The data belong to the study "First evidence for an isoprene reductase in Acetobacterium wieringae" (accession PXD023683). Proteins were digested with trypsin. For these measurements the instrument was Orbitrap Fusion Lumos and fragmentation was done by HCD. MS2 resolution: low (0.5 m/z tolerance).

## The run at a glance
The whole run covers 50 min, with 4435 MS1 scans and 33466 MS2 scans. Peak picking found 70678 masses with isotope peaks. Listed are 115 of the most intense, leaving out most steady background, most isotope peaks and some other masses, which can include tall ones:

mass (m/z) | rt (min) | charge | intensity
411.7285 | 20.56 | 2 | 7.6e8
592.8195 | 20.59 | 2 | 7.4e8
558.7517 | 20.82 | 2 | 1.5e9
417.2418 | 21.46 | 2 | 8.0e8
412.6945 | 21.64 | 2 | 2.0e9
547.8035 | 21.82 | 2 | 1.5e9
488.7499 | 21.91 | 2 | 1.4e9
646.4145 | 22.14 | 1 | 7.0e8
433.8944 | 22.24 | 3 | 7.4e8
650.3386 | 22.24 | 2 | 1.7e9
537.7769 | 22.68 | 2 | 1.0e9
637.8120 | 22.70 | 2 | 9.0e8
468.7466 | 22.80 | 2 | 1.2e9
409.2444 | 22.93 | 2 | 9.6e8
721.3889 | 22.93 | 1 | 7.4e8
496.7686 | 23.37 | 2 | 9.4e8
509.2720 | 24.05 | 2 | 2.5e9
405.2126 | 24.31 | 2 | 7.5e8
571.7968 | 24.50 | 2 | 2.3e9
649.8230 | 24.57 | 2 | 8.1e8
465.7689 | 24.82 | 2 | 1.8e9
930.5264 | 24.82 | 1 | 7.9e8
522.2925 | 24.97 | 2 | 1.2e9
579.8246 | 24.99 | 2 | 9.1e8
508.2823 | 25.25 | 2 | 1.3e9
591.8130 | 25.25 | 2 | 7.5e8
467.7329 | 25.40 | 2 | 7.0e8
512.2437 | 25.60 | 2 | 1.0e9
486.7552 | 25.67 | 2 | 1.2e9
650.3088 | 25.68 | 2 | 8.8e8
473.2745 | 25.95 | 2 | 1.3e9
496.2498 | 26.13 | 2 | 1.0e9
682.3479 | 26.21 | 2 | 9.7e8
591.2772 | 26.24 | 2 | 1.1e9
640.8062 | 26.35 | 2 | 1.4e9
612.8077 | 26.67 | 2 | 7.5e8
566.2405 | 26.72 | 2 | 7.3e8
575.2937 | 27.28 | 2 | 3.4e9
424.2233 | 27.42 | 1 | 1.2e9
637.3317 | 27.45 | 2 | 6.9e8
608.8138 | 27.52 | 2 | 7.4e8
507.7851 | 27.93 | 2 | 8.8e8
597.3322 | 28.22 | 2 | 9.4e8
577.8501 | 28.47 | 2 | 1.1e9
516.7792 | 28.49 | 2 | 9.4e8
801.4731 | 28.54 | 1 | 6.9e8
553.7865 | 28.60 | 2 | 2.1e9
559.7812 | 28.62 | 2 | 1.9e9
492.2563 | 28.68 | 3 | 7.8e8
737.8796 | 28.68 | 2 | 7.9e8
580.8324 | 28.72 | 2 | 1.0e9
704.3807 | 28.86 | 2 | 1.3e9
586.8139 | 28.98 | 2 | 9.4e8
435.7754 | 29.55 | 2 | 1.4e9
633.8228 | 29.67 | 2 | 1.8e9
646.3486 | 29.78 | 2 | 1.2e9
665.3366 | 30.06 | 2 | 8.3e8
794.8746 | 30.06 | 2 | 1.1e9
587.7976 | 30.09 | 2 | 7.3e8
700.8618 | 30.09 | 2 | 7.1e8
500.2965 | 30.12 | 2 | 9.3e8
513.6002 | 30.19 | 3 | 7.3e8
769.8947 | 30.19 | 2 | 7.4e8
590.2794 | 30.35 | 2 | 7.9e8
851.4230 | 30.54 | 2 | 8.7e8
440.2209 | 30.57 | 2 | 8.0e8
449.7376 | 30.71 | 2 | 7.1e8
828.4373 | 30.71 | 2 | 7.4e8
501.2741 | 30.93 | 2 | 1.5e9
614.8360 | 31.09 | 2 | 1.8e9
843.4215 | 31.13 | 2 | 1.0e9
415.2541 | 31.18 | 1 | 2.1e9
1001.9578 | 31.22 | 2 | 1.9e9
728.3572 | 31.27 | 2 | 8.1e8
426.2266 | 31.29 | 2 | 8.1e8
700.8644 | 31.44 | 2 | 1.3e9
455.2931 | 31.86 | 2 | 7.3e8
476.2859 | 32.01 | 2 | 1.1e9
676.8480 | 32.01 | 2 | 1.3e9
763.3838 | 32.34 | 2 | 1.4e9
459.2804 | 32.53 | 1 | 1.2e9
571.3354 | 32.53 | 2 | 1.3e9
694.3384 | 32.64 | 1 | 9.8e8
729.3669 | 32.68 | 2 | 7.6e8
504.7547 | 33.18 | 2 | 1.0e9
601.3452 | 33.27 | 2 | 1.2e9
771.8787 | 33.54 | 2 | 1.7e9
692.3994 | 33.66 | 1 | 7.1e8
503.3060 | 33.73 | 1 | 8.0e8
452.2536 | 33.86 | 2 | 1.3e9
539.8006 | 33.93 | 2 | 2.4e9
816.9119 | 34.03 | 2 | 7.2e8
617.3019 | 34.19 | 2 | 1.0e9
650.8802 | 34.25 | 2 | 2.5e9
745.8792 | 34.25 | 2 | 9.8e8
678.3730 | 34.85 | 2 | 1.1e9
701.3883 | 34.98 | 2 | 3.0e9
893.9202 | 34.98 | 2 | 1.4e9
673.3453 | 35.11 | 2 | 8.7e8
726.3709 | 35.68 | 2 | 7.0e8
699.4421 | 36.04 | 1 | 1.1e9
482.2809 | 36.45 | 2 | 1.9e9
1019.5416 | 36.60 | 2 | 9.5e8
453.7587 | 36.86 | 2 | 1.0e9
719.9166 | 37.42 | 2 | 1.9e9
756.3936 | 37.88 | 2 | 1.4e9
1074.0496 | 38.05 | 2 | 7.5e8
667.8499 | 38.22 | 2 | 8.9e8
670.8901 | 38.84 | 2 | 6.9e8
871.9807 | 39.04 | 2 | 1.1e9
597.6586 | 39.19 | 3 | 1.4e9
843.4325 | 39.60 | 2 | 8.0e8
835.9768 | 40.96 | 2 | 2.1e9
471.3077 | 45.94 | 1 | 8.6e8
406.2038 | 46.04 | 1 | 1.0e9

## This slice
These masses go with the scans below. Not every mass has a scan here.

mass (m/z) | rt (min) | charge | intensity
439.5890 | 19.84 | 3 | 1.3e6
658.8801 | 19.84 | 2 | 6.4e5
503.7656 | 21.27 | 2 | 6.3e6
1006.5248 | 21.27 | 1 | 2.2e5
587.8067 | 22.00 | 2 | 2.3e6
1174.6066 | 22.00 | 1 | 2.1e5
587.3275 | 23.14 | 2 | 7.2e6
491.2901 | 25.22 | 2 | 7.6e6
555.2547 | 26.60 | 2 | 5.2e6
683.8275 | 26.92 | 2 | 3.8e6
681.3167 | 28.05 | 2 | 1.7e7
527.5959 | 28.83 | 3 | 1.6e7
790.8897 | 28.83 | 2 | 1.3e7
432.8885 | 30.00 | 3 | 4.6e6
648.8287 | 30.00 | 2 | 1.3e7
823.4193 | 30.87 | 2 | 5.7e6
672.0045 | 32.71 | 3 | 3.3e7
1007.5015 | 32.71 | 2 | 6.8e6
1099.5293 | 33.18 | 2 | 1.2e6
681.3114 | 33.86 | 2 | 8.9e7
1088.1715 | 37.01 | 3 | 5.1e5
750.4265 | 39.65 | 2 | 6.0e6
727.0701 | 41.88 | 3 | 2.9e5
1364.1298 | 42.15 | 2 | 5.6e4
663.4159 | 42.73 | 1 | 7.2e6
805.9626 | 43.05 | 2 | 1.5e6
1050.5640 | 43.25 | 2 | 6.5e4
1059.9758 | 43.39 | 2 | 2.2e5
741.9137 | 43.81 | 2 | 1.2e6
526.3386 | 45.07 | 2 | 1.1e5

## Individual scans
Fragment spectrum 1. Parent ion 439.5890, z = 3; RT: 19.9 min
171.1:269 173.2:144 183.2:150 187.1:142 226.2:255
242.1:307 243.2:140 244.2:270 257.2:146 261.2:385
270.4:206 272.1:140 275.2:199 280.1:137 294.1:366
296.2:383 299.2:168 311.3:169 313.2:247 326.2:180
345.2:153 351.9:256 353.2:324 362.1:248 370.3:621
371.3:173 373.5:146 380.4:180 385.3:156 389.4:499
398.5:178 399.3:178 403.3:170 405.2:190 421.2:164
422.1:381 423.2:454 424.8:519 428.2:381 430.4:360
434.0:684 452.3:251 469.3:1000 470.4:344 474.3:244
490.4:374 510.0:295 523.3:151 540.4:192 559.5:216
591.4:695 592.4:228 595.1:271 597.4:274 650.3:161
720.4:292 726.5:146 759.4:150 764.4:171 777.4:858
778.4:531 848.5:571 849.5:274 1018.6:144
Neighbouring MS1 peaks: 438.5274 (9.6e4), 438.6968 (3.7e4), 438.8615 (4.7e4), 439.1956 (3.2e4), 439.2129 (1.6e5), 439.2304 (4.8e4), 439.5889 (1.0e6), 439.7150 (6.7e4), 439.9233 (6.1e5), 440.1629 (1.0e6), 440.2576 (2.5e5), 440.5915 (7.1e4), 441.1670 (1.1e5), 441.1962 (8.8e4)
Rank 1: KAVAVAGETSQKK
Match probability: 99%
Lower-ranked matches: n/a
Marked peaks:
ion	m/z
y2	275.2
y3	403.3
y4	490.4
y5	591.4
y5++	296.2
y6	720.4
y7	777.4
y7++	389.4
y8	848.5
y8++	424.8
y9++	474.3
y10	1018.6
y10++	510.0
y11++	559.5
y11+++	373.5
y12++	595.1
b4	370.3
b5	469.3
b6	540.4
b7	597.4
b8	726.5
y2-H2O	257.2
y7-H2O	759.4
b4-NH3	353.2
b5-NH3	452.3
b3 or b7++	299.2
precursor-H2O+++	434.0
b4 M+1	371.3
b5 M+1	470.4
y5 M+1	592.4
y7 M+1	778.4
y8 M+1	849.5

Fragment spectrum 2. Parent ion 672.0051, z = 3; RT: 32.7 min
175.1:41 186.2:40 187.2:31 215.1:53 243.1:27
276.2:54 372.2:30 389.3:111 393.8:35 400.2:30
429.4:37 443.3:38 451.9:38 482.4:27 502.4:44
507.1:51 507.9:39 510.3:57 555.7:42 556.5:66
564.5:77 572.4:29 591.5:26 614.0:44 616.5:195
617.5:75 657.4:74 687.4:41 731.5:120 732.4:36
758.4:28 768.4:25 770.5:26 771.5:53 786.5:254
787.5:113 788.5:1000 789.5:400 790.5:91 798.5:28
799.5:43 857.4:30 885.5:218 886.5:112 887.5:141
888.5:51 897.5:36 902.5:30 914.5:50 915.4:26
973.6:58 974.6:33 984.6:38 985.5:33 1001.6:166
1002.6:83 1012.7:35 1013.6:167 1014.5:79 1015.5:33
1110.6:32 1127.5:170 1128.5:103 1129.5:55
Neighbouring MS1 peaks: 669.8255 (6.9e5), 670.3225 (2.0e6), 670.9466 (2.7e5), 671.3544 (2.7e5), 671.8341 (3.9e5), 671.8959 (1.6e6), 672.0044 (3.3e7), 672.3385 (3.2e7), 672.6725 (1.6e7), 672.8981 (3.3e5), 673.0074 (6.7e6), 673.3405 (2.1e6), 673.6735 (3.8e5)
Rank 1: VDSAHFEVQNVGDNIITR
Match probability: 99%
Lower-ranked matches: n/a
Marked peaks:
ion	m/z
y1	175.1
y2	276.2
y3	389.3
y4	502.4
y5	616.5
y6	731.5
y7	788.5
y8	887.5
y9	1001.6
b2	215.1
b5	510.3
b6	657.4
b7	786.5
b8	885.5
b9	1013.6
b10	1127.5
b10++	564.5
b11++	614.0
y7-H2O	770.5
y7-NH3	771.5
y9-NH3	984.6
b7-H2O	768.4
b10-NH3	1110.6
a5	482.4
a7	758.4
y5 M+1	617.5
y6 M+1	732.4
b7 M+1	787.5
y7 M+1	789.5
b8 M+1	886.5
y8 M+1	888.5
y9 M+1	1002.6
b9 M+1	1014.5
b10 M+1	1128.5

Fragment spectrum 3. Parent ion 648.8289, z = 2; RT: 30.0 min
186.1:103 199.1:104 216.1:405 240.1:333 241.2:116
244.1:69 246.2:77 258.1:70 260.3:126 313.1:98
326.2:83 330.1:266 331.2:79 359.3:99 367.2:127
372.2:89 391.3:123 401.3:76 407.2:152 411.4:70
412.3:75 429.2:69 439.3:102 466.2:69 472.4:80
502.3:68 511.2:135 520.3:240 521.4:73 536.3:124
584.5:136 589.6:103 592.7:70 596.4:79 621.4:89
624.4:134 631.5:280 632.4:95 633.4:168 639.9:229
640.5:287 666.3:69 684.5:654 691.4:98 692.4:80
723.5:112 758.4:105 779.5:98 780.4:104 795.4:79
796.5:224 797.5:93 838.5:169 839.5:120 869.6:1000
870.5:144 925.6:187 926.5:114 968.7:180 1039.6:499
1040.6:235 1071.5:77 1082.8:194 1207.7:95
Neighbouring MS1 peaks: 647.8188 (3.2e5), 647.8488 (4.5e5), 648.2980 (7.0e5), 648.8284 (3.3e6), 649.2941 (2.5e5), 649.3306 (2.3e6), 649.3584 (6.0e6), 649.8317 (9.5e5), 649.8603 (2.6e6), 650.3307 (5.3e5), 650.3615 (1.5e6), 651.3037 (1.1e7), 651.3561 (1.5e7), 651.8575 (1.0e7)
Rank 1: EKNEYIEMIK
Match probability: 99%
Lower-ranked matches: n/a
Marked peaks:
ion	m/z
y2	260.3
y3	391.3
y4	520.3
y5	633.4
y6	796.5
y7	925.6
y8	1039.6
y9++	584.5
b2	258.1
b3	372.2
y4-H2O	502.3
y6-NH3	779.5
b2-H2O	240.1
precursor-H2O++	639.9
y4 M+1	521.4
y6 M+1	797.5
y7 M+1	926.5
y8 M+1	1040.6

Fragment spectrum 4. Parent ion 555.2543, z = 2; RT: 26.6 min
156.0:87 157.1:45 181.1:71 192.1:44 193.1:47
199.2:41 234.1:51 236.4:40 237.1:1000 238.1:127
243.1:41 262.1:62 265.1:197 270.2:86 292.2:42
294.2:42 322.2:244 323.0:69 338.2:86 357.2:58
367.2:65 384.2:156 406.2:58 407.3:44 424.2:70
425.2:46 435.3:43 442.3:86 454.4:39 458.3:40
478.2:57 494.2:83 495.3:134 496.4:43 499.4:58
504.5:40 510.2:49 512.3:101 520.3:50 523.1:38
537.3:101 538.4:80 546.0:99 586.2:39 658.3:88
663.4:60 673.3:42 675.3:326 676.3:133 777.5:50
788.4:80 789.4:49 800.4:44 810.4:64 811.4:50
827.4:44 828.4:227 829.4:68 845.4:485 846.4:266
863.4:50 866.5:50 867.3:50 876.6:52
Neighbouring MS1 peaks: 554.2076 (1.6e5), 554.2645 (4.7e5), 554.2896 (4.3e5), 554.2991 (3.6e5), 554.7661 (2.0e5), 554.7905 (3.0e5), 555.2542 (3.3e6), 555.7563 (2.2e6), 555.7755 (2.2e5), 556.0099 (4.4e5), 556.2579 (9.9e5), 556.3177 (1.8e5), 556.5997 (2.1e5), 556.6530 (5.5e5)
Rank 1: TYGLYQNNH
Match probability: 99%
Lower-ranked matches: n/a
Marked peaks:
ion	m/z
y1	156.0
y2	270.2
y3	384.2
y4	512.3
y5	675.3
y5++	338.2
y6	788.4
y7	845.4
b2	265.1
b3	322.2
b4	435.3
y3-NH3	367.2
y4-H2O	494.2
y4-NH3	495.3
y5-NH3	658.3
y7-H2O	827.4
y7-NH3	828.4
a2	237.1
a3	294.2
y4-NH3 M+1	496.4
y5 M+1	676.3
y6 M+1	789.4
y7-NH3 M+1	829.4
y7 M+1	846.4

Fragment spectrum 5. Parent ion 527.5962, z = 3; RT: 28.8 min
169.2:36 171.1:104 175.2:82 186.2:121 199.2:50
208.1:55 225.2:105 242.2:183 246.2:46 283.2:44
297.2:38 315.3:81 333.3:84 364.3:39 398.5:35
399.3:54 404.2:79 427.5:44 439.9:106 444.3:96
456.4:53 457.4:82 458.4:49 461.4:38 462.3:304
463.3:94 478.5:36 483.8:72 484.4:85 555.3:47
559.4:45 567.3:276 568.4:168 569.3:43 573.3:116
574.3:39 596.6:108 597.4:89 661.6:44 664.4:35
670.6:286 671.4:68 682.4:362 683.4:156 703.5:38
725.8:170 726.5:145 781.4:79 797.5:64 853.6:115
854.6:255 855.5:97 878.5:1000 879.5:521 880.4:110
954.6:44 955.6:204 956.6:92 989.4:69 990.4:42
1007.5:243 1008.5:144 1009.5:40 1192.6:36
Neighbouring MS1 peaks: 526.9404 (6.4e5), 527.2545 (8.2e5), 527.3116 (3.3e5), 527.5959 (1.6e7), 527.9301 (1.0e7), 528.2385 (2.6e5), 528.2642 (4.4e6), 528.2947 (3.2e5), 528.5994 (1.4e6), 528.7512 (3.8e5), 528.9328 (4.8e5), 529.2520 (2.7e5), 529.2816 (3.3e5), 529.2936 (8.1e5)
Rank 1: LQFGKEPVDYNDR
Match probability: 99%
Lower-ranked matches: n/a
Marked peaks:
ion	m/z
y1	175.2
y3	404.2
y4	567.3
y5	682.4
y6	781.4
y7	878.5
y7++	439.9
y8	1007.5
y10	1192.6
y11++	670.6
b2	242.2
b6	703.5
y5-H2O	664.4
y9-H2O++	559.4
b2-NH3	225.2
y5 M+1	683.4
y7 M+1	879.5
y8 M+1	1008.5

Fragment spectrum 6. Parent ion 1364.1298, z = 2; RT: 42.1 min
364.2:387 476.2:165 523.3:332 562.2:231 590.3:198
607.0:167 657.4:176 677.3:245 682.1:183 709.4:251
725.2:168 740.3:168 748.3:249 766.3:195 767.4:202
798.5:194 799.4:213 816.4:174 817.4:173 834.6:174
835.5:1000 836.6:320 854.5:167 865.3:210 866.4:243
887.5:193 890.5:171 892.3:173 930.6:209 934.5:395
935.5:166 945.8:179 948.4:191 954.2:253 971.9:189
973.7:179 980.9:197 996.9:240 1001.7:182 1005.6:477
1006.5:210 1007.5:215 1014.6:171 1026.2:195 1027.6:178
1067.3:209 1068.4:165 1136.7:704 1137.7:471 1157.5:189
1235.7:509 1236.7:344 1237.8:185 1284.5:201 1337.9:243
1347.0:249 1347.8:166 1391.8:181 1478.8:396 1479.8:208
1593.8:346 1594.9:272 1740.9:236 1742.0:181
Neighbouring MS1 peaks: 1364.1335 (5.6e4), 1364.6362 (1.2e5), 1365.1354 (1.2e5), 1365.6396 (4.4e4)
Rank 1: TFDFSEPYFDSGVVMAVSASNDTIK
Match probability: 99%
Lower-ranked matches: n/a
Marked peaks:
ion	m/z
y4	476.2
y5	590.3
y6	677.3
y7	748.3
y8	835.5
y9	934.5
y10	1005.6
y11	1136.7
y12	1235.7
y14	1391.8
y15	1478.8
y16	1593.8
y17	1740.9
b3	364.2
b6-H2O	709.4
y8 M+1	836.6
y9 M+1	935.5
y10 M+1	1006.5
y11 M+1	1137.7
y12 M+1	1236.7
y15 M+1	1479.8
y16 M+1	1594.9
y17 M+1	1742.0

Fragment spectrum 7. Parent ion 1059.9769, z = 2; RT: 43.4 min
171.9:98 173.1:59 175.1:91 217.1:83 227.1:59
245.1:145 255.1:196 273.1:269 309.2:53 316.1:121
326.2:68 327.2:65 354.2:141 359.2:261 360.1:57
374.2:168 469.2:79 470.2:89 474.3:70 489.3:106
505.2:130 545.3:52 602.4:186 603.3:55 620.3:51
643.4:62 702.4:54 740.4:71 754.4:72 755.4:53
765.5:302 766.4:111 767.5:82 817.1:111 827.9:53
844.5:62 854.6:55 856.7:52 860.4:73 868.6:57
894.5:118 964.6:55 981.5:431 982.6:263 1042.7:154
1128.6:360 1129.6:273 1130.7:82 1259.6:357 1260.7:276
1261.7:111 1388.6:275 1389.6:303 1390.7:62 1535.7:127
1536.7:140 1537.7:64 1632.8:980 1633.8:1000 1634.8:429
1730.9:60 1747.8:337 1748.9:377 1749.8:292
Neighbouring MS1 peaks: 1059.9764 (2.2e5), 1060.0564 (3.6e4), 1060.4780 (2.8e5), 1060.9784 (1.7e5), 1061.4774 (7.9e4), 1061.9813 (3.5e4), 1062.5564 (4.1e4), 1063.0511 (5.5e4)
Rank 1: GNTVDPFEMFSEYGADALR
Match probability: 99%
Lower-ranked matches: n/a
Marked peaks:
ion	m/z
y1	175.1
y3	359.2
y4	474.3
y5	545.3
y6	602.4
y7	765.5
y8	894.5
y9	981.5
y10	1128.6
y11	1259.6
y12	1388.6
y13	1535.7
y14	1632.8
y14++	817.1
y15	1747.8
b3	273.1
b8	860.4
y9-NH3	964.6
y15-NH3	1730.9
b3-H2O	255.1
b4-H2O	354.2
b5-H2O	469.2
b5-NH3	470.2
a3	245.1
y3 M+1	360.1
y6 M+1	603.3
y7 M+1	766.4
y9 M+1	982.6
y10 M+1	1129.6
y11 M+1	1260.7
y13 M+1	1536.7
y14 M+1	1633.8
y15 M+1	1748.9

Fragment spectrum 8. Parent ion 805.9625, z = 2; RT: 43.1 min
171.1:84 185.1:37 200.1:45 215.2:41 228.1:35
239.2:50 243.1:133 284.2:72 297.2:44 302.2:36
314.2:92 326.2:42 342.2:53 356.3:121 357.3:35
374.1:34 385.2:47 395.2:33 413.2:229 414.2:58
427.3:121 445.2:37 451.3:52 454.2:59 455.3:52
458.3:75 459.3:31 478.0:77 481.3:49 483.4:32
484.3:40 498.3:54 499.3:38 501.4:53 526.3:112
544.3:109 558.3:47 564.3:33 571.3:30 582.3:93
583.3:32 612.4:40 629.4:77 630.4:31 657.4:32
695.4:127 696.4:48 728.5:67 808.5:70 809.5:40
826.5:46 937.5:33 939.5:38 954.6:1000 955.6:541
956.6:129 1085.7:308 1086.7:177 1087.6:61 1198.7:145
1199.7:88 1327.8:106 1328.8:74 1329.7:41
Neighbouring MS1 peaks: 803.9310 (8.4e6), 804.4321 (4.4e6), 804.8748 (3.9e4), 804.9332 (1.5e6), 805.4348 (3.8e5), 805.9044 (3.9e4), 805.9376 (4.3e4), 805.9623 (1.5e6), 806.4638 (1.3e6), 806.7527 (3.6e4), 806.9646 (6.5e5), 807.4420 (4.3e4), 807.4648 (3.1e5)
Rank 1: VAIELMPEVQQLLK
Match probability: 99%
Lower-ranked matches: n/a
Marked peaks:
ion	m/z
y4	501.4
y6	728.5
y8	954.6
y8++	478.0
y9	1085.7
y10	1198.7
y11	1327.8
b2	171.1
b3	284.2
b4	413.2
b5	526.3
b6	657.4
y2-NH3	243.1
y3-NH3	356.3
y4-H2O	483.4
y4-NH3	484.3
y5-NH3	612.4
y8-NH3	937.5
b4-H2O	395.2
a4	385.2
a5	498.3
y3-NH3 M+1	357.3
b4 M+1	414.2
y8 M+1	955.6
y9 M+1	1086.7
y10 M+1	1199.7
y11 M+1	1328.8

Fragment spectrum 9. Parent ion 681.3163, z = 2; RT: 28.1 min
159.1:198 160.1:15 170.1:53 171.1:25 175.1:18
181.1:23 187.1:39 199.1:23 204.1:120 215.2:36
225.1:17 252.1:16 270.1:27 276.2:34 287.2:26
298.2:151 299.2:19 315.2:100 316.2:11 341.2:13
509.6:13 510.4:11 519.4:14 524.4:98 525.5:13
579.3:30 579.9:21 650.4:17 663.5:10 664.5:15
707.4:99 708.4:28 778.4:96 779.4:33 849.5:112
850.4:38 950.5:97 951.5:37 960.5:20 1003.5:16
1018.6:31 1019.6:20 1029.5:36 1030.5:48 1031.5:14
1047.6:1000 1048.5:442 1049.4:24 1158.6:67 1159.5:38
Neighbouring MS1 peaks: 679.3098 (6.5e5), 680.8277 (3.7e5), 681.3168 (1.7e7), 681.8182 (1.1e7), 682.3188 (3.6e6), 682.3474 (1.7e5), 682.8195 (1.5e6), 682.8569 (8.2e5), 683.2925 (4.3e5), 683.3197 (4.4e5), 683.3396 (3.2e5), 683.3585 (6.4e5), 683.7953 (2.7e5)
Rank 1: WQPTAAGMNETR
Match probability: 99%
Lower-ranked matches: n/a
Marked peaks:
ion	m/z
y2	276.2
y4	519.4
y5	650.4
y6	707.4
y7	778.4
y8	849.5
y9	950.5
y10	1047.6
y10++	524.4
b2	315.2
y10-H2O	1029.5
y10-NH3	1030.5
y11-NH3	1158.6
b2-NH3	298.2
a2	287.2
y6 M+1	708.4
y7 M+1	779.4
y8 M+1	850.4
y9 M+1	951.5
y10-NH3 M+1	1031.5
y10 M+1	1048.5

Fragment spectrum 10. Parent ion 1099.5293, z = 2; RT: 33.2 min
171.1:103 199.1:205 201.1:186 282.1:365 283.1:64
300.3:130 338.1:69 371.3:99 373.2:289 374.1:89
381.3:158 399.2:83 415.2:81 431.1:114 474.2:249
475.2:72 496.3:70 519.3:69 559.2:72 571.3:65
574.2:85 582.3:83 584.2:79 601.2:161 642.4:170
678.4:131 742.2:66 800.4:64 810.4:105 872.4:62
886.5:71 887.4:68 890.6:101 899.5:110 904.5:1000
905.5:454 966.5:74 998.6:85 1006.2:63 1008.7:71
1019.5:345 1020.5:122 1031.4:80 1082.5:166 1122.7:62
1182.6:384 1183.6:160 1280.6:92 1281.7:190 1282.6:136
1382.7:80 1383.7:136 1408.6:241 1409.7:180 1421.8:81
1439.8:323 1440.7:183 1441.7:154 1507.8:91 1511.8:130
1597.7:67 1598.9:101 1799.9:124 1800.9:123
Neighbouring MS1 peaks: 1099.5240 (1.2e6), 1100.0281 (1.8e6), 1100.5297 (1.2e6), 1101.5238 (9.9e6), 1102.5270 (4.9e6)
Rank 1: VVTVSDSAGTVYDPEGFTPEK
Match probability: 99%
Lower-ranked matches: n/a
Marked peaks:
ion	m/z
y3	373.2
y4	474.2
y6	678.4
y8	904.5
y9	1019.5
y10	1182.6
y11	1281.7
y12	1382.7
y13	1439.8
y15	1597.7
y17	1799.9
b2	199.1
b3	300.3
b4	399.2
b6	601.2
y8-H2O	886.5
y13-H2O	1421.8
b3-H2O	282.1
b4-H2O	381.3
b6-NH3	584.2
b10-H2O	899.5
b11-H2O	998.6
a2	171.1
a4	371.3
y3 M+1	374.1
y4 M+1	475.2
y8 M+1	905.5
y9 M+1	1020.5
y10 M+1	1183.6
y11 M+1	1282.6
y13 M+1	1440.7
y17 M+1	1800.9

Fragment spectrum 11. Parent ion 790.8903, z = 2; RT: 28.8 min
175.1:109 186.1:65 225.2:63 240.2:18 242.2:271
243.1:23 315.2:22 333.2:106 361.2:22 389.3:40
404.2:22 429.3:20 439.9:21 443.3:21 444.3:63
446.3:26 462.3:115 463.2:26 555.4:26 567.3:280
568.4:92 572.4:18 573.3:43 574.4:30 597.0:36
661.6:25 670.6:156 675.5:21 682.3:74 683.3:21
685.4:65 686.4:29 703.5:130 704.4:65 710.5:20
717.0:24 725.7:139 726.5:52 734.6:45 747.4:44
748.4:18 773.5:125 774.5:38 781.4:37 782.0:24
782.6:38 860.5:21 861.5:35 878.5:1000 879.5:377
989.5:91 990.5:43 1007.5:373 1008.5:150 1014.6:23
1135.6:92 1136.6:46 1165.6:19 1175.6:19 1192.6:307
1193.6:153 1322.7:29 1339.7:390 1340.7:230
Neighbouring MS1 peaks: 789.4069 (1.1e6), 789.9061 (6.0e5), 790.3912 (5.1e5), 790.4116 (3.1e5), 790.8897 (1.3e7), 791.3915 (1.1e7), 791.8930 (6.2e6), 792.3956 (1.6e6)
The same neutral mass as scan 5, at another charge and at about the same time. Recurring here: scan 5's y4, y5, y6, y7, y7++, y8, y10 and y11++.
Rank 1: LQFGKEPVDYNDR
Match probability: 99%
Lower-ranked matches: n/a
Marked peaks:
ion	m/z
y1	175.1
y3	404.2
y4	567.3
y5	682.3
y6	781.4
y7	878.5
y7++	439.9
y8	1007.5
y9	1135.6
y10	1192.6
y10++	597.0
y11	1339.7
y11++	670.6
y12++	734.6
b2	242.2
b3	389.3
b4	446.3
b5	574.4
b6	703.5
b9	1014.6
y7-H2O	860.5
y7-NH3	861.5
y8-H2O	989.5
y10-NH3	1175.6
y11-NH3	1322.7
b2-NH3	225.2
b4-NH3	429.3
b6-H2O	685.4
a3	361.2
a6	675.5
precursor-H2O++	782.0
y4 M+1	568.4
y5 M+1	683.3
b6 M+1	704.4
y7 M+1	879.5
y8 M+1	1008.5
y9 M+1	1136.6
y10 M+1	1193.6
y11 M+1	1340.7

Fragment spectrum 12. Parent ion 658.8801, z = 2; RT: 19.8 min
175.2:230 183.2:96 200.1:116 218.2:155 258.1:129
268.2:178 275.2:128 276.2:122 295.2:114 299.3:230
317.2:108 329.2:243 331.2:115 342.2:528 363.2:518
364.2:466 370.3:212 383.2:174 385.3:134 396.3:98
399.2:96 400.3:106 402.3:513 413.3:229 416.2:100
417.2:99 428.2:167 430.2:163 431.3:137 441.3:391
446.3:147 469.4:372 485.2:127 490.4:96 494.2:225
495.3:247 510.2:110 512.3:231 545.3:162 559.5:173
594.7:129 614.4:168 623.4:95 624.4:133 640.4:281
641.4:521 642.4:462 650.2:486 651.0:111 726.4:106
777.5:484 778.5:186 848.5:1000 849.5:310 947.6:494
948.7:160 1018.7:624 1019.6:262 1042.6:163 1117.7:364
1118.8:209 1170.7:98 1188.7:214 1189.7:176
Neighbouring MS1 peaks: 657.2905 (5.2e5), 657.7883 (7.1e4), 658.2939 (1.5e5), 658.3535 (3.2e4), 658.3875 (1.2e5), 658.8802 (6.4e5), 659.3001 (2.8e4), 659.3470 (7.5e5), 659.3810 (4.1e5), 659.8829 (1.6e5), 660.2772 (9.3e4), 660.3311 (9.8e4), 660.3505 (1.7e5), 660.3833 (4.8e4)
Same neutral mass as scan 1, at another charge and at about the same time. Recurring here: scan 1's b5, b8, y2, y4, y7, y8, y10 and y11++.
Rank 1: KAVAVAGETSQKK
Match probability: 99%
Lower-ranked matches: n/a
Marked peaks:
ion	m/z
y2	275.2
y4	490.4
y7	777.5
y8	848.5
y9	947.6
y10	1018.7
y11	1117.7
y11++	559.5
y12	1188.7
b2	200.1
b3	299.3
b4	370.3
b5	469.4
b8	726.4
b11	1042.6
b12	1170.7
y3-H2O	385.3
b2-NH3	183.2
precursor-H2O++	650.2
y7 M+1	778.5
y8 M+1	849.5
y9 M+1	948.7
y10 M+1	1019.6
y11 M+1	1118.8
y12 M+1	1189.7

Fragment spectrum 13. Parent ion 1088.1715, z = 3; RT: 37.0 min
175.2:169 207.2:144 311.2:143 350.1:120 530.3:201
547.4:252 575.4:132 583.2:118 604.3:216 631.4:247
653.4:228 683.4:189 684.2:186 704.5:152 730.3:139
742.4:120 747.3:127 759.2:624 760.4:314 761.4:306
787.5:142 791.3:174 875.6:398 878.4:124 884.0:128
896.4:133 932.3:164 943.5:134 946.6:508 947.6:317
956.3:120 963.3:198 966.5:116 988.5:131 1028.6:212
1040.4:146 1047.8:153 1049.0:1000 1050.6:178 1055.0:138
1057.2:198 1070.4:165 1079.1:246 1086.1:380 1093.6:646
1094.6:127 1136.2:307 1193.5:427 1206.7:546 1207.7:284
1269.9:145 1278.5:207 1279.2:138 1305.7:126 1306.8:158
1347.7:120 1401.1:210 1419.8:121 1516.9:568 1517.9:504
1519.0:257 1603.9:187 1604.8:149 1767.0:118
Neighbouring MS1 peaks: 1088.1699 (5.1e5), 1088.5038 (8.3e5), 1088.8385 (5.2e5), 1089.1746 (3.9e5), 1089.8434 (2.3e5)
Rank 1: AYDNDEGLNTGGMGTYSPNVLFADETLNKR
Match probability: 99%
Lower-ranked matches: n/a
Marked peaks:
ion	m/z
y1	175.2
y4	530.3
y5	631.4
y7	875.6
y8	946.6
y9	1093.6
y10	1206.7
y11	1305.7
y11++	653.4
y12	1419.8
y13	1516.9
y13++	759.2
y14	1603.9
y15	1767.0
y15++	884.0
y17++	963.3
y18++	1028.6
y19++	1057.2
y21++	1136.2
y22++	1193.5
y24++	1278.5
b3	350.1
b8	878.4
y6-H2O	742.4
b7-H2O	747.3
a2	207.2
y9++ or b10++	547.4
y8 M+1	947.6
y9 M+1	1094.6
y10 M+1	1207.7
y13 M+1	1517.9
y14 M+1	1604.8

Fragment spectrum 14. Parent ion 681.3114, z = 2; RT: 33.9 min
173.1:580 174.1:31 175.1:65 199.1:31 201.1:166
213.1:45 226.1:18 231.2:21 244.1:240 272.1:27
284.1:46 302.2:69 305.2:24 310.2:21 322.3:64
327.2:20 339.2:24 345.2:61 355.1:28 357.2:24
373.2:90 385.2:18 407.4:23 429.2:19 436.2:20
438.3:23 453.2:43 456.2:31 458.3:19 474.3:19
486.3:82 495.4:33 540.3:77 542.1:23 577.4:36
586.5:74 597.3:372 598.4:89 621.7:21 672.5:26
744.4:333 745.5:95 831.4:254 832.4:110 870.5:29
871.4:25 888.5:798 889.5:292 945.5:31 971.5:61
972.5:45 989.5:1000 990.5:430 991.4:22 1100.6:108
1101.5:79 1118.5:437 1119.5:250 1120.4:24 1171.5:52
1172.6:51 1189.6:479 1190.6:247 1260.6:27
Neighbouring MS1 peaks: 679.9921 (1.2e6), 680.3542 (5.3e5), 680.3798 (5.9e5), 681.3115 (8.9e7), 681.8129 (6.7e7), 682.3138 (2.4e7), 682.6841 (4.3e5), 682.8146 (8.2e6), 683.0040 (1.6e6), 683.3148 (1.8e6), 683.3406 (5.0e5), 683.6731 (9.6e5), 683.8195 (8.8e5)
Rank 1: TAAETGSFGSMFR
Match probability: 99%
Lower-ranked matches: n/a
Marked peaks:
ion	m/z
y1	175.1
y2	322.3
y3	453.2
y4	540.3
y5	597.3
y6	744.4
y7	831.4
y8	888.5
y9	989.5
y9++	495.4
y10	1118.5
y11	1189.6
y12	1260.6
b2	173.1
b3	244.1
b4	373.2
b5	474.3
y2-NH3	305.2
y3-NH3	436.2
y8-H2O	870.5
y9-H2O	971.5
y9-H2O++	486.3
y10-H2O	1100.6
y11-H2O	1171.5
b3-H2O	226.1
b4-H2O	355.1
b5-H2O	456.2
a4	345.2
precursor-H2O++	672.5
y5 M+1	598.4
y6 M+1	745.5
y7 M+1	832.4
y8 M+1	889.5
y9 M+1	990.5
y10 M+1	1119.5
y11 M+1	1190.6

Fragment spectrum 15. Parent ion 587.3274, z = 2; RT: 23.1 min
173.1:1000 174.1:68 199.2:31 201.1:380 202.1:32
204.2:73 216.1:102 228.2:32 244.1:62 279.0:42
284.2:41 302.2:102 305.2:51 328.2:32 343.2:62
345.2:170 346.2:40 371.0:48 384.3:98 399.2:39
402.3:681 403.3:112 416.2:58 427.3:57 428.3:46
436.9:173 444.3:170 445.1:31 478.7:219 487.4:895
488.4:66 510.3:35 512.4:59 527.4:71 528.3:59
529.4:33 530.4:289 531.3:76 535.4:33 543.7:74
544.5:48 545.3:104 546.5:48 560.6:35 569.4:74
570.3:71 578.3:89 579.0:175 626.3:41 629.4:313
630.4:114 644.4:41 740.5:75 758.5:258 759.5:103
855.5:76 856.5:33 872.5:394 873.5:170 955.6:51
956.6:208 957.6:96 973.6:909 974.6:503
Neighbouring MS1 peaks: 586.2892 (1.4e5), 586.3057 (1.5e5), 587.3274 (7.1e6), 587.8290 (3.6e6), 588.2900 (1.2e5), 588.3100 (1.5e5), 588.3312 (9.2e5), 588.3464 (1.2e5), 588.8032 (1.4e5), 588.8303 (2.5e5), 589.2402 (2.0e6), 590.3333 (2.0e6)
Rank 1: SITNEVKPTGK
Match probability: 99%
Lower-ranked matches: n/a
Marked peaks:
ion	m/z
y2	204.2
y3	305.2
y4	402.3
y5	530.4
y6	629.4
y7	758.5
y8	872.5
y8++	436.9
y9	973.6
y9++	487.4
b2	201.1
b3	302.2
b4	416.2
b5	545.3
b6	644.4
y4-H2O	384.3
y5-H2O	512.4
y7-H2O	740.5
y8-NH3	855.5
y9-H2O	955.6
y9-NH3	956.6
b3-H2O	284.2
b4-NH3	399.2
b5-H2O	527.4
b6-H2O	626.3
a2	173.1
precursor-H2O++	578.3
y4 M+1	403.3
y5 M+1	531.3
b5 M+1	546.5
y6 M+1	630.4
y7 M+1	759.5
y8-NH3 M+1	856.5
y8 M+1	873.5
y9-NH3 M+1	957.6
y9 M+1	974.6

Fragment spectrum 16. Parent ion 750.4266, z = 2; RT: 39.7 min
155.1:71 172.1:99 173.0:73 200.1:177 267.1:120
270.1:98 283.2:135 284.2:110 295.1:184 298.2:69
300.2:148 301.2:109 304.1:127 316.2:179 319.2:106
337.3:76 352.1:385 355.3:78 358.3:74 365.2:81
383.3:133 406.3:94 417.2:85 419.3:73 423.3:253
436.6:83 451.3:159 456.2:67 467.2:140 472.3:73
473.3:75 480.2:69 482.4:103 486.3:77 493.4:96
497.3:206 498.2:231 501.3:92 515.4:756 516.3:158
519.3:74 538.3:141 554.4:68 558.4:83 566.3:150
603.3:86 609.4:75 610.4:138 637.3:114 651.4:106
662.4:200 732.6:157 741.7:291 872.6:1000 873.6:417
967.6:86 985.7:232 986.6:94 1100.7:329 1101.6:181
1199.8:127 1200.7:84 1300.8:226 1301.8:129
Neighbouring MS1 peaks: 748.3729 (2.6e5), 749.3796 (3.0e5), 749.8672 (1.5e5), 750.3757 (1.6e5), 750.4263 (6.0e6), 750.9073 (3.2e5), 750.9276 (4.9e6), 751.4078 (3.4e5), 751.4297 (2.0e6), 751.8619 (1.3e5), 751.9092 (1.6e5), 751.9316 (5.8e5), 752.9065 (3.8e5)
Rank 1: QATVDLPLFPVTAK
Match probability: 99%
Lower-ranked matches: n/a
Marked peaks:
ion	m/z
y3	319.2
y5	515.4
y6	662.4
y8	872.6
y9	985.7
y9++	493.4
y10	1100.7
y11	1199.8
y12	1300.8
b2	200.1
b3-H2O	283.2
b4-NH3	383.3
b5-H2O	497.3
b5-NH3	498.2
b6-H2O	610.4
b9-H2O	967.6
a2	172.1
precursor-H2O++	741.7
y5 M+1	516.3
y8 M+1	873.6
y9 M+1	986.6
y10 M+1	1101.6
y11 M+1	1200.7
y12 M+1	1301.8

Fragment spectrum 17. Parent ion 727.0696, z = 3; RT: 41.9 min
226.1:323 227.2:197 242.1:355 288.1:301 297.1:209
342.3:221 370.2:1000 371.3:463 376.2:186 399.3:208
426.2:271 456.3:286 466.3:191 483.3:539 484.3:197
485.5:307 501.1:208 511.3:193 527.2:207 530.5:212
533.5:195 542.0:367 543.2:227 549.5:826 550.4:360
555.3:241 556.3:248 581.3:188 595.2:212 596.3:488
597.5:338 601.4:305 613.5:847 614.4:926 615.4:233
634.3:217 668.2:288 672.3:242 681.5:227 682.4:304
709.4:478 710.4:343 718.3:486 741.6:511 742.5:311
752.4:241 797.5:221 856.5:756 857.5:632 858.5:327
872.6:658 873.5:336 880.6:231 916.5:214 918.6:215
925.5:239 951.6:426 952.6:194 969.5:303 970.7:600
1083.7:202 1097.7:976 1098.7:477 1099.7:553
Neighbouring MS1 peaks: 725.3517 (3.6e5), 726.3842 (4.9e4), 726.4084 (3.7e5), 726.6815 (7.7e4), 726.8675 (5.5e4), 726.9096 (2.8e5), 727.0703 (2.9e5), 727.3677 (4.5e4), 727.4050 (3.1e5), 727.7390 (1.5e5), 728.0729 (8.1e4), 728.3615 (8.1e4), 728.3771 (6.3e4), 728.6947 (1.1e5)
Rank 1: IQLAELEATLPQAEAALAQAK
Match probability: 99%
Lower-ranked matches: n/a
Marked peaks:
ion	m/z
y5	530.5
y6	601.4
y7	672.3
y9	872.6
y10++	501.1
y11	1097.7
y11++	549.5
b2	242.1
b4	426.2
b5	555.3
b7	797.5
b10++	542.0
y4-H2O or b7++	399.3
b9 or y19++	969.5
y9 M+1	873.5
y11 M+1	1098.7

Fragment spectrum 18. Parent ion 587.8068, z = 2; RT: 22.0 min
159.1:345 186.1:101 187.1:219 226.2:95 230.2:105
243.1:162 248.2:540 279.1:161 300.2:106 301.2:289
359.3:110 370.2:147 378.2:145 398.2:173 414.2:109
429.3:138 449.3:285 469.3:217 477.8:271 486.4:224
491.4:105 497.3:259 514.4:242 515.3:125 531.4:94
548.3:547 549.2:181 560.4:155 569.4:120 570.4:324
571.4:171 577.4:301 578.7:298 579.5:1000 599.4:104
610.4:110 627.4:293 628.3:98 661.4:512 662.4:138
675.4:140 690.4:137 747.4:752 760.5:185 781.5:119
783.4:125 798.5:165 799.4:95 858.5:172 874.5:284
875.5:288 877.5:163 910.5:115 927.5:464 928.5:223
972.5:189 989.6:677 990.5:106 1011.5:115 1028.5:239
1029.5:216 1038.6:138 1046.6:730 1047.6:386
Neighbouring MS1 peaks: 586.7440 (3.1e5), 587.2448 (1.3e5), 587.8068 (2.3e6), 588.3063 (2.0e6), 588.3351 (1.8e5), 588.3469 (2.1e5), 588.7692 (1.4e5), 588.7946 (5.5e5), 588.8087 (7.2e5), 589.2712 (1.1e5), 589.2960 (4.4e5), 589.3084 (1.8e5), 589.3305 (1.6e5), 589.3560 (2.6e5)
Rank 1: KGDNVIGNETK
Match probability: 99%
Lower-ranked matches: n/a
Marked peaks:
ion	m/z
y2	248.2
y4	491.4
y5	548.3
y6	661.4
y7	760.5
y8	874.5
y9	989.6
y10	1046.6
b2	186.1
b3	301.2
b5	514.4
b6	627.4
b8	798.5
b9	927.5
b10	1028.5
y2-H2O	230.2
y3-H2O	359.3
y9-NH3	972.5
b4-NH3	398.2
b5-NH3	497.3
b6-NH3	610.4
b8-NH3	781.5
b9-NH3	910.5
b10-NH3	1011.5
a6	599.4
precursor-H2O++	578.7
y5 M+1	549.2
b6 M+1	628.3
y6 M+1	662.4
b8 M+1	799.4
b9 M+1	928.5
y9 M+1	990.5
y10 M+1	1047.6

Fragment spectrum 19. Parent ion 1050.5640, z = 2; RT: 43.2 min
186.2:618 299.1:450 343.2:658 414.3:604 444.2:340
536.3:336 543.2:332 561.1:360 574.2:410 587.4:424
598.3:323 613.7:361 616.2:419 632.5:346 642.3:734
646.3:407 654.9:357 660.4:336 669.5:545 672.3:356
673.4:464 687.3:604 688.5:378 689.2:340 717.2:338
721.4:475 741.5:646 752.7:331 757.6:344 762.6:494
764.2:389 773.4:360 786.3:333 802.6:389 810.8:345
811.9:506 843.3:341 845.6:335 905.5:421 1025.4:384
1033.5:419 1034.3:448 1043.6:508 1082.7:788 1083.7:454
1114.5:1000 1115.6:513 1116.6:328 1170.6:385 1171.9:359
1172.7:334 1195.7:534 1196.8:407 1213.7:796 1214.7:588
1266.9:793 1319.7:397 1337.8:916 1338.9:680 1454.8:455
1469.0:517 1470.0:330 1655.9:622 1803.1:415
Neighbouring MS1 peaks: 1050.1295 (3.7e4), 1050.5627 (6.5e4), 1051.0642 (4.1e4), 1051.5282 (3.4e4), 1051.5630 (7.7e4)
Rank 1: GQIFDAMAAINQVVVEAPVK
Match probability: 99%
Lower-ranked matches: n/a
Marked peaks:
ion	m/z
y3	343.2
y4	414.3
y6	642.3
y7	741.5
y10	1082.7
y11	1195.7
y11++	598.3
y12	1266.9
y13	1337.8
y13++	669.5
y14	1469.0
b2	186.2
b3	299.1
b6	632.5
b9	905.5
b11-H2O	1114.5
y5 or b5-H2O	543.2
y10 M+1	1083.7
b11-H2O M+1	1115.6
y11 M+1	1196.8
y13 M+1	1338.9
y14 M+1	1470.0

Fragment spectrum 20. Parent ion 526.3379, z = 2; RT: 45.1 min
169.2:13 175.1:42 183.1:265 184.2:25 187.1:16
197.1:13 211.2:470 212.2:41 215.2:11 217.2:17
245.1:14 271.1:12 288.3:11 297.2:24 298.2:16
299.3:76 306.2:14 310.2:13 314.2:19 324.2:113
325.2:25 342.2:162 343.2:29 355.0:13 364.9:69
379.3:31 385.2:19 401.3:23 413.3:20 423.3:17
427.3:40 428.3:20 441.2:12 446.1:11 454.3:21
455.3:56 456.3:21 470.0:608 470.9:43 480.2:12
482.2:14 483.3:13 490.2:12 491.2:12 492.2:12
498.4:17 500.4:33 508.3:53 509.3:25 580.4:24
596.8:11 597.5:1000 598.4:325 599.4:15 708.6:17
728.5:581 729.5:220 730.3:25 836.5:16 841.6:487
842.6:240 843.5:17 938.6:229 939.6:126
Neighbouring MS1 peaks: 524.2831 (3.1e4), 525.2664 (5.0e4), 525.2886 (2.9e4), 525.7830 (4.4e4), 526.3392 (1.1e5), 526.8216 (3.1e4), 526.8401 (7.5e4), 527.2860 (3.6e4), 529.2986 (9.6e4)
Rank 1: IPLMPVIIR
Match probability: 99%
Lower-ranked matches: n/a
Marked peaks:
ion	m/z
y1	175.1
y3	401.3
y4	500.4
y5	597.5
y5++	299.3
y6	728.5
y6++	364.9
y7	841.6
y8	938.6
y8++	470.0
b2	211.2
b3	324.2
b4	455.3
y5-NH3	580.4
a2	183.1
a4	427.3
b4 M+1	456.3
y5 M+1	598.4
y6 M+1	729.5
y7 M+1	842.6
y8 M+1	939.6

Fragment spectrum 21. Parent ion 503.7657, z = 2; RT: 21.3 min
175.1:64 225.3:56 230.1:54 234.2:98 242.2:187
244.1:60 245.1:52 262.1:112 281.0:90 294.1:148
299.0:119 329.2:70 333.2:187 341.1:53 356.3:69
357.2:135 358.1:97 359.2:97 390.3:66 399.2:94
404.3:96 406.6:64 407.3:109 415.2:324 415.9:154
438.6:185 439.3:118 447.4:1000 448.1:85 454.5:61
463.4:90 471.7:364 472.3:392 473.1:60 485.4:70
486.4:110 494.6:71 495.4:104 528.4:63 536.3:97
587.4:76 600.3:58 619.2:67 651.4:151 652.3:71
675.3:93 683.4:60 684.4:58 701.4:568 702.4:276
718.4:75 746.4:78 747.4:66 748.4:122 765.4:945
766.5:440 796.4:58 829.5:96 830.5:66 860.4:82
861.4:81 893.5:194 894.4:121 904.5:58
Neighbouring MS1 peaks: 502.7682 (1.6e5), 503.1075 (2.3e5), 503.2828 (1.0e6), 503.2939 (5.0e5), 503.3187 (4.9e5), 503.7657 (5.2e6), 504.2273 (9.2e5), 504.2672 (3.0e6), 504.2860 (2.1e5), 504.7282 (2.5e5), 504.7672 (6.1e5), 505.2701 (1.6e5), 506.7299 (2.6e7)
Rank 1: IKNDELM(ox)K
Match probability: 99%
Lower-ranked matches: n/a
Marked peaks:
ion	m/z
y2	294.1
y3	407.3
y4	536.3
y5	651.4
y6	765.4
y7	893.5
y7++	447.4
b2	242.2
b3	356.3
b5	600.3
b7	860.4
y3-NH3	390.3
y6-NH3	748.4
b2-NH3	225.3
y5 M+1	652.3
y6 M+1	766.5
y7 M+1	894.4

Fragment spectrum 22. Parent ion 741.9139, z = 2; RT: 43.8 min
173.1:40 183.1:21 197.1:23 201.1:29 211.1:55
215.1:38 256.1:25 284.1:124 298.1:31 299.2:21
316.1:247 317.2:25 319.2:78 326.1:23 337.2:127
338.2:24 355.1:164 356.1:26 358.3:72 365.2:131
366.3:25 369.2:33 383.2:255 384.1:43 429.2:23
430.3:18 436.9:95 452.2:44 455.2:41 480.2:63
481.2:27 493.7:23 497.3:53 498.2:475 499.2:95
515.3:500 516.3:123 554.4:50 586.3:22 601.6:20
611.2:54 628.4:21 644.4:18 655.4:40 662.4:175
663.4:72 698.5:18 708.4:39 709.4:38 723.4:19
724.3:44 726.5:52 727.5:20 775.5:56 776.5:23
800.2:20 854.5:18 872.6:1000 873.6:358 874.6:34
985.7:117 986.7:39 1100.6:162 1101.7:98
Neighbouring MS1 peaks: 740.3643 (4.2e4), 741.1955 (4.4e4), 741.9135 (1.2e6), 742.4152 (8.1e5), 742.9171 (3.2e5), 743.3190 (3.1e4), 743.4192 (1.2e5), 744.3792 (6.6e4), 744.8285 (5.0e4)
Against scan 16, the neutral mass is about 17.03 Da lighter. Shared peaks include that scan's y3, y5, y6, y8, y9 and y10. Moved by the same mass: that scan's b2 to 183.1.
Rank 1: (pyro)-QATVDLPLFPVTAK
Match probability: 99%
Lower-ranked matches: n/a
Marked peaks:
ion	m/z
y3	319.2
y5	515.3
y6	662.4
y7	775.5
y8	872.6
y8++	436.9
y9	985.7
y10	1100.6
b2	183.1
b3	284.1
b4	383.2
b5	498.2
b6	611.2
b7	708.4
y2-NH3	201.1
y5-H2O	497.3
y6-H2O	644.4
y8-H2O	854.5
b4-H2O	365.2
b5-H2O	480.2
a3	256.1
a4	355.1
b4 M+1	384.1
b5 M+1	499.2
y5 M+1	516.3
y6 M+1	663.4
y7 M+1	776.5
y8 M+1	873.6
y9 M+1	986.7
y10 M+1	1101.7

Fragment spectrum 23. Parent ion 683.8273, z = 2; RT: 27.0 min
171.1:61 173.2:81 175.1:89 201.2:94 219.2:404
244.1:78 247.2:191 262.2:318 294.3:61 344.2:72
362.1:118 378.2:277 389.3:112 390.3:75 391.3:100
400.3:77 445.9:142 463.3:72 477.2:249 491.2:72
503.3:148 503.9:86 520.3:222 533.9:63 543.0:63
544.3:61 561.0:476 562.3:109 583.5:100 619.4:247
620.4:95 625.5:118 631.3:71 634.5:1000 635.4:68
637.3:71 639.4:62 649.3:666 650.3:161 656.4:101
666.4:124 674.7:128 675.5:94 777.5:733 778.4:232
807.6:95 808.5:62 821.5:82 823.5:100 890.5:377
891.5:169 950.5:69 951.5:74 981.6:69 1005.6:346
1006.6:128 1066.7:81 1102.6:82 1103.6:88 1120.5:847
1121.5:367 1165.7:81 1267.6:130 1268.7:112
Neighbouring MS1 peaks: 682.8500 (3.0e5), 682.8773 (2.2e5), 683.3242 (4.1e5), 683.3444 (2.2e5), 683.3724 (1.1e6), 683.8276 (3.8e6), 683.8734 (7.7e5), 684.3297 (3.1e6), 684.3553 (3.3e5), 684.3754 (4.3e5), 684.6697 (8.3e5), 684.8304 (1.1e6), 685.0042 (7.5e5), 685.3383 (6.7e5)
Rank 1: VFDDLKEEESR
Match probability: 99%
Lower-ranked matches: n/a
Marked peaks:
ion	m/z
y1	175.1
y2	262.2
y3	391.3
y4	520.3
y5	649.3
y6	777.5
y6++	389.3
y7	890.5
y7++	445.9
y8	1005.6
y9	1120.5
y9++	561.0
y10	1267.6
y10++	634.5
b2	247.2
b3	362.1
b4	477.2
y2-H2O	244.1
y5-H2O	631.3
y9-H2O	1102.6
y9-NH3	1103.6
y10-H2O++	625.5
b3-H2O	344.2
a2	219.2
a5	562.3
y4-NH3 or y8++	503.3
precursor-H2O++	674.7
y5 M+1	650.3
y6 M+1	778.4
y7 M+1	891.5
y8 M+1	1006.6
y9 M+1	1121.5
y10 M+1	1268.7

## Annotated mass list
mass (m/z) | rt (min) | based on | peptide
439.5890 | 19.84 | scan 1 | KAVAVAGETSQKK
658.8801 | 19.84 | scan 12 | KAVAVAGETSQKK
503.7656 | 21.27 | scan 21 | IKNDELM(ox)K
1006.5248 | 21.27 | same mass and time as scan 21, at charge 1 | IKNDELM(ox)K
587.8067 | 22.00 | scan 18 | KGDNVIGNETK
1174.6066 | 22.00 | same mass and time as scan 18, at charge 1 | KGDNVIGNETK
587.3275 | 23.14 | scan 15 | SITNEVKPTGK
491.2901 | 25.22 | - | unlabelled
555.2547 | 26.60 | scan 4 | TYGLYQNNH
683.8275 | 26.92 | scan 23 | VFDDLKEEESR
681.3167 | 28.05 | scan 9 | WQPTAAGMNETR
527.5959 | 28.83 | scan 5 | LQFGKEPVDYNDR
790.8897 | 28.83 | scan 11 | LQFGKEPVDYNDR
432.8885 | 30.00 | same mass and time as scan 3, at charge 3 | EKNEYIEMIK
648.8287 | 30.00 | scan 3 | EKNEYIEMIK
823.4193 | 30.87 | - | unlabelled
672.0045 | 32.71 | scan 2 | VDSAHFEVQNVGDNIITR
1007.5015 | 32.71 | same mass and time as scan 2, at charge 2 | VDSAHFEVQNVGDNIITR
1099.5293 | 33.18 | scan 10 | VVTVSDSAGTVYDPEGFTPEK
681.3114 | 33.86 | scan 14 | TAAETGSFGSMFR
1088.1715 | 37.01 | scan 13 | AYDNDEGLNTGGMGTYSPNVLFADETLNKR
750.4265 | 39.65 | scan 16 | QATVDLPLFPVTAK
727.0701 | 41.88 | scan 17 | IQLAELEATLPQAEAALAQAK
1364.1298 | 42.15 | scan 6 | TFDFSEPYFDSGVVMAVSASNDTIK
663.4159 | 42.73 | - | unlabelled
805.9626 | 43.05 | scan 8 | VAIELMPEVQQLLK
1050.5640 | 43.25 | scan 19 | GQIFDAMAAINQVVVEAPVK
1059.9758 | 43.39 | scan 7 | GNTVDPFEMFSEYGADALR
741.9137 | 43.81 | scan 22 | (pyro)-QATVDLPLFPVTAK
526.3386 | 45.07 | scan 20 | IPLMPVIIR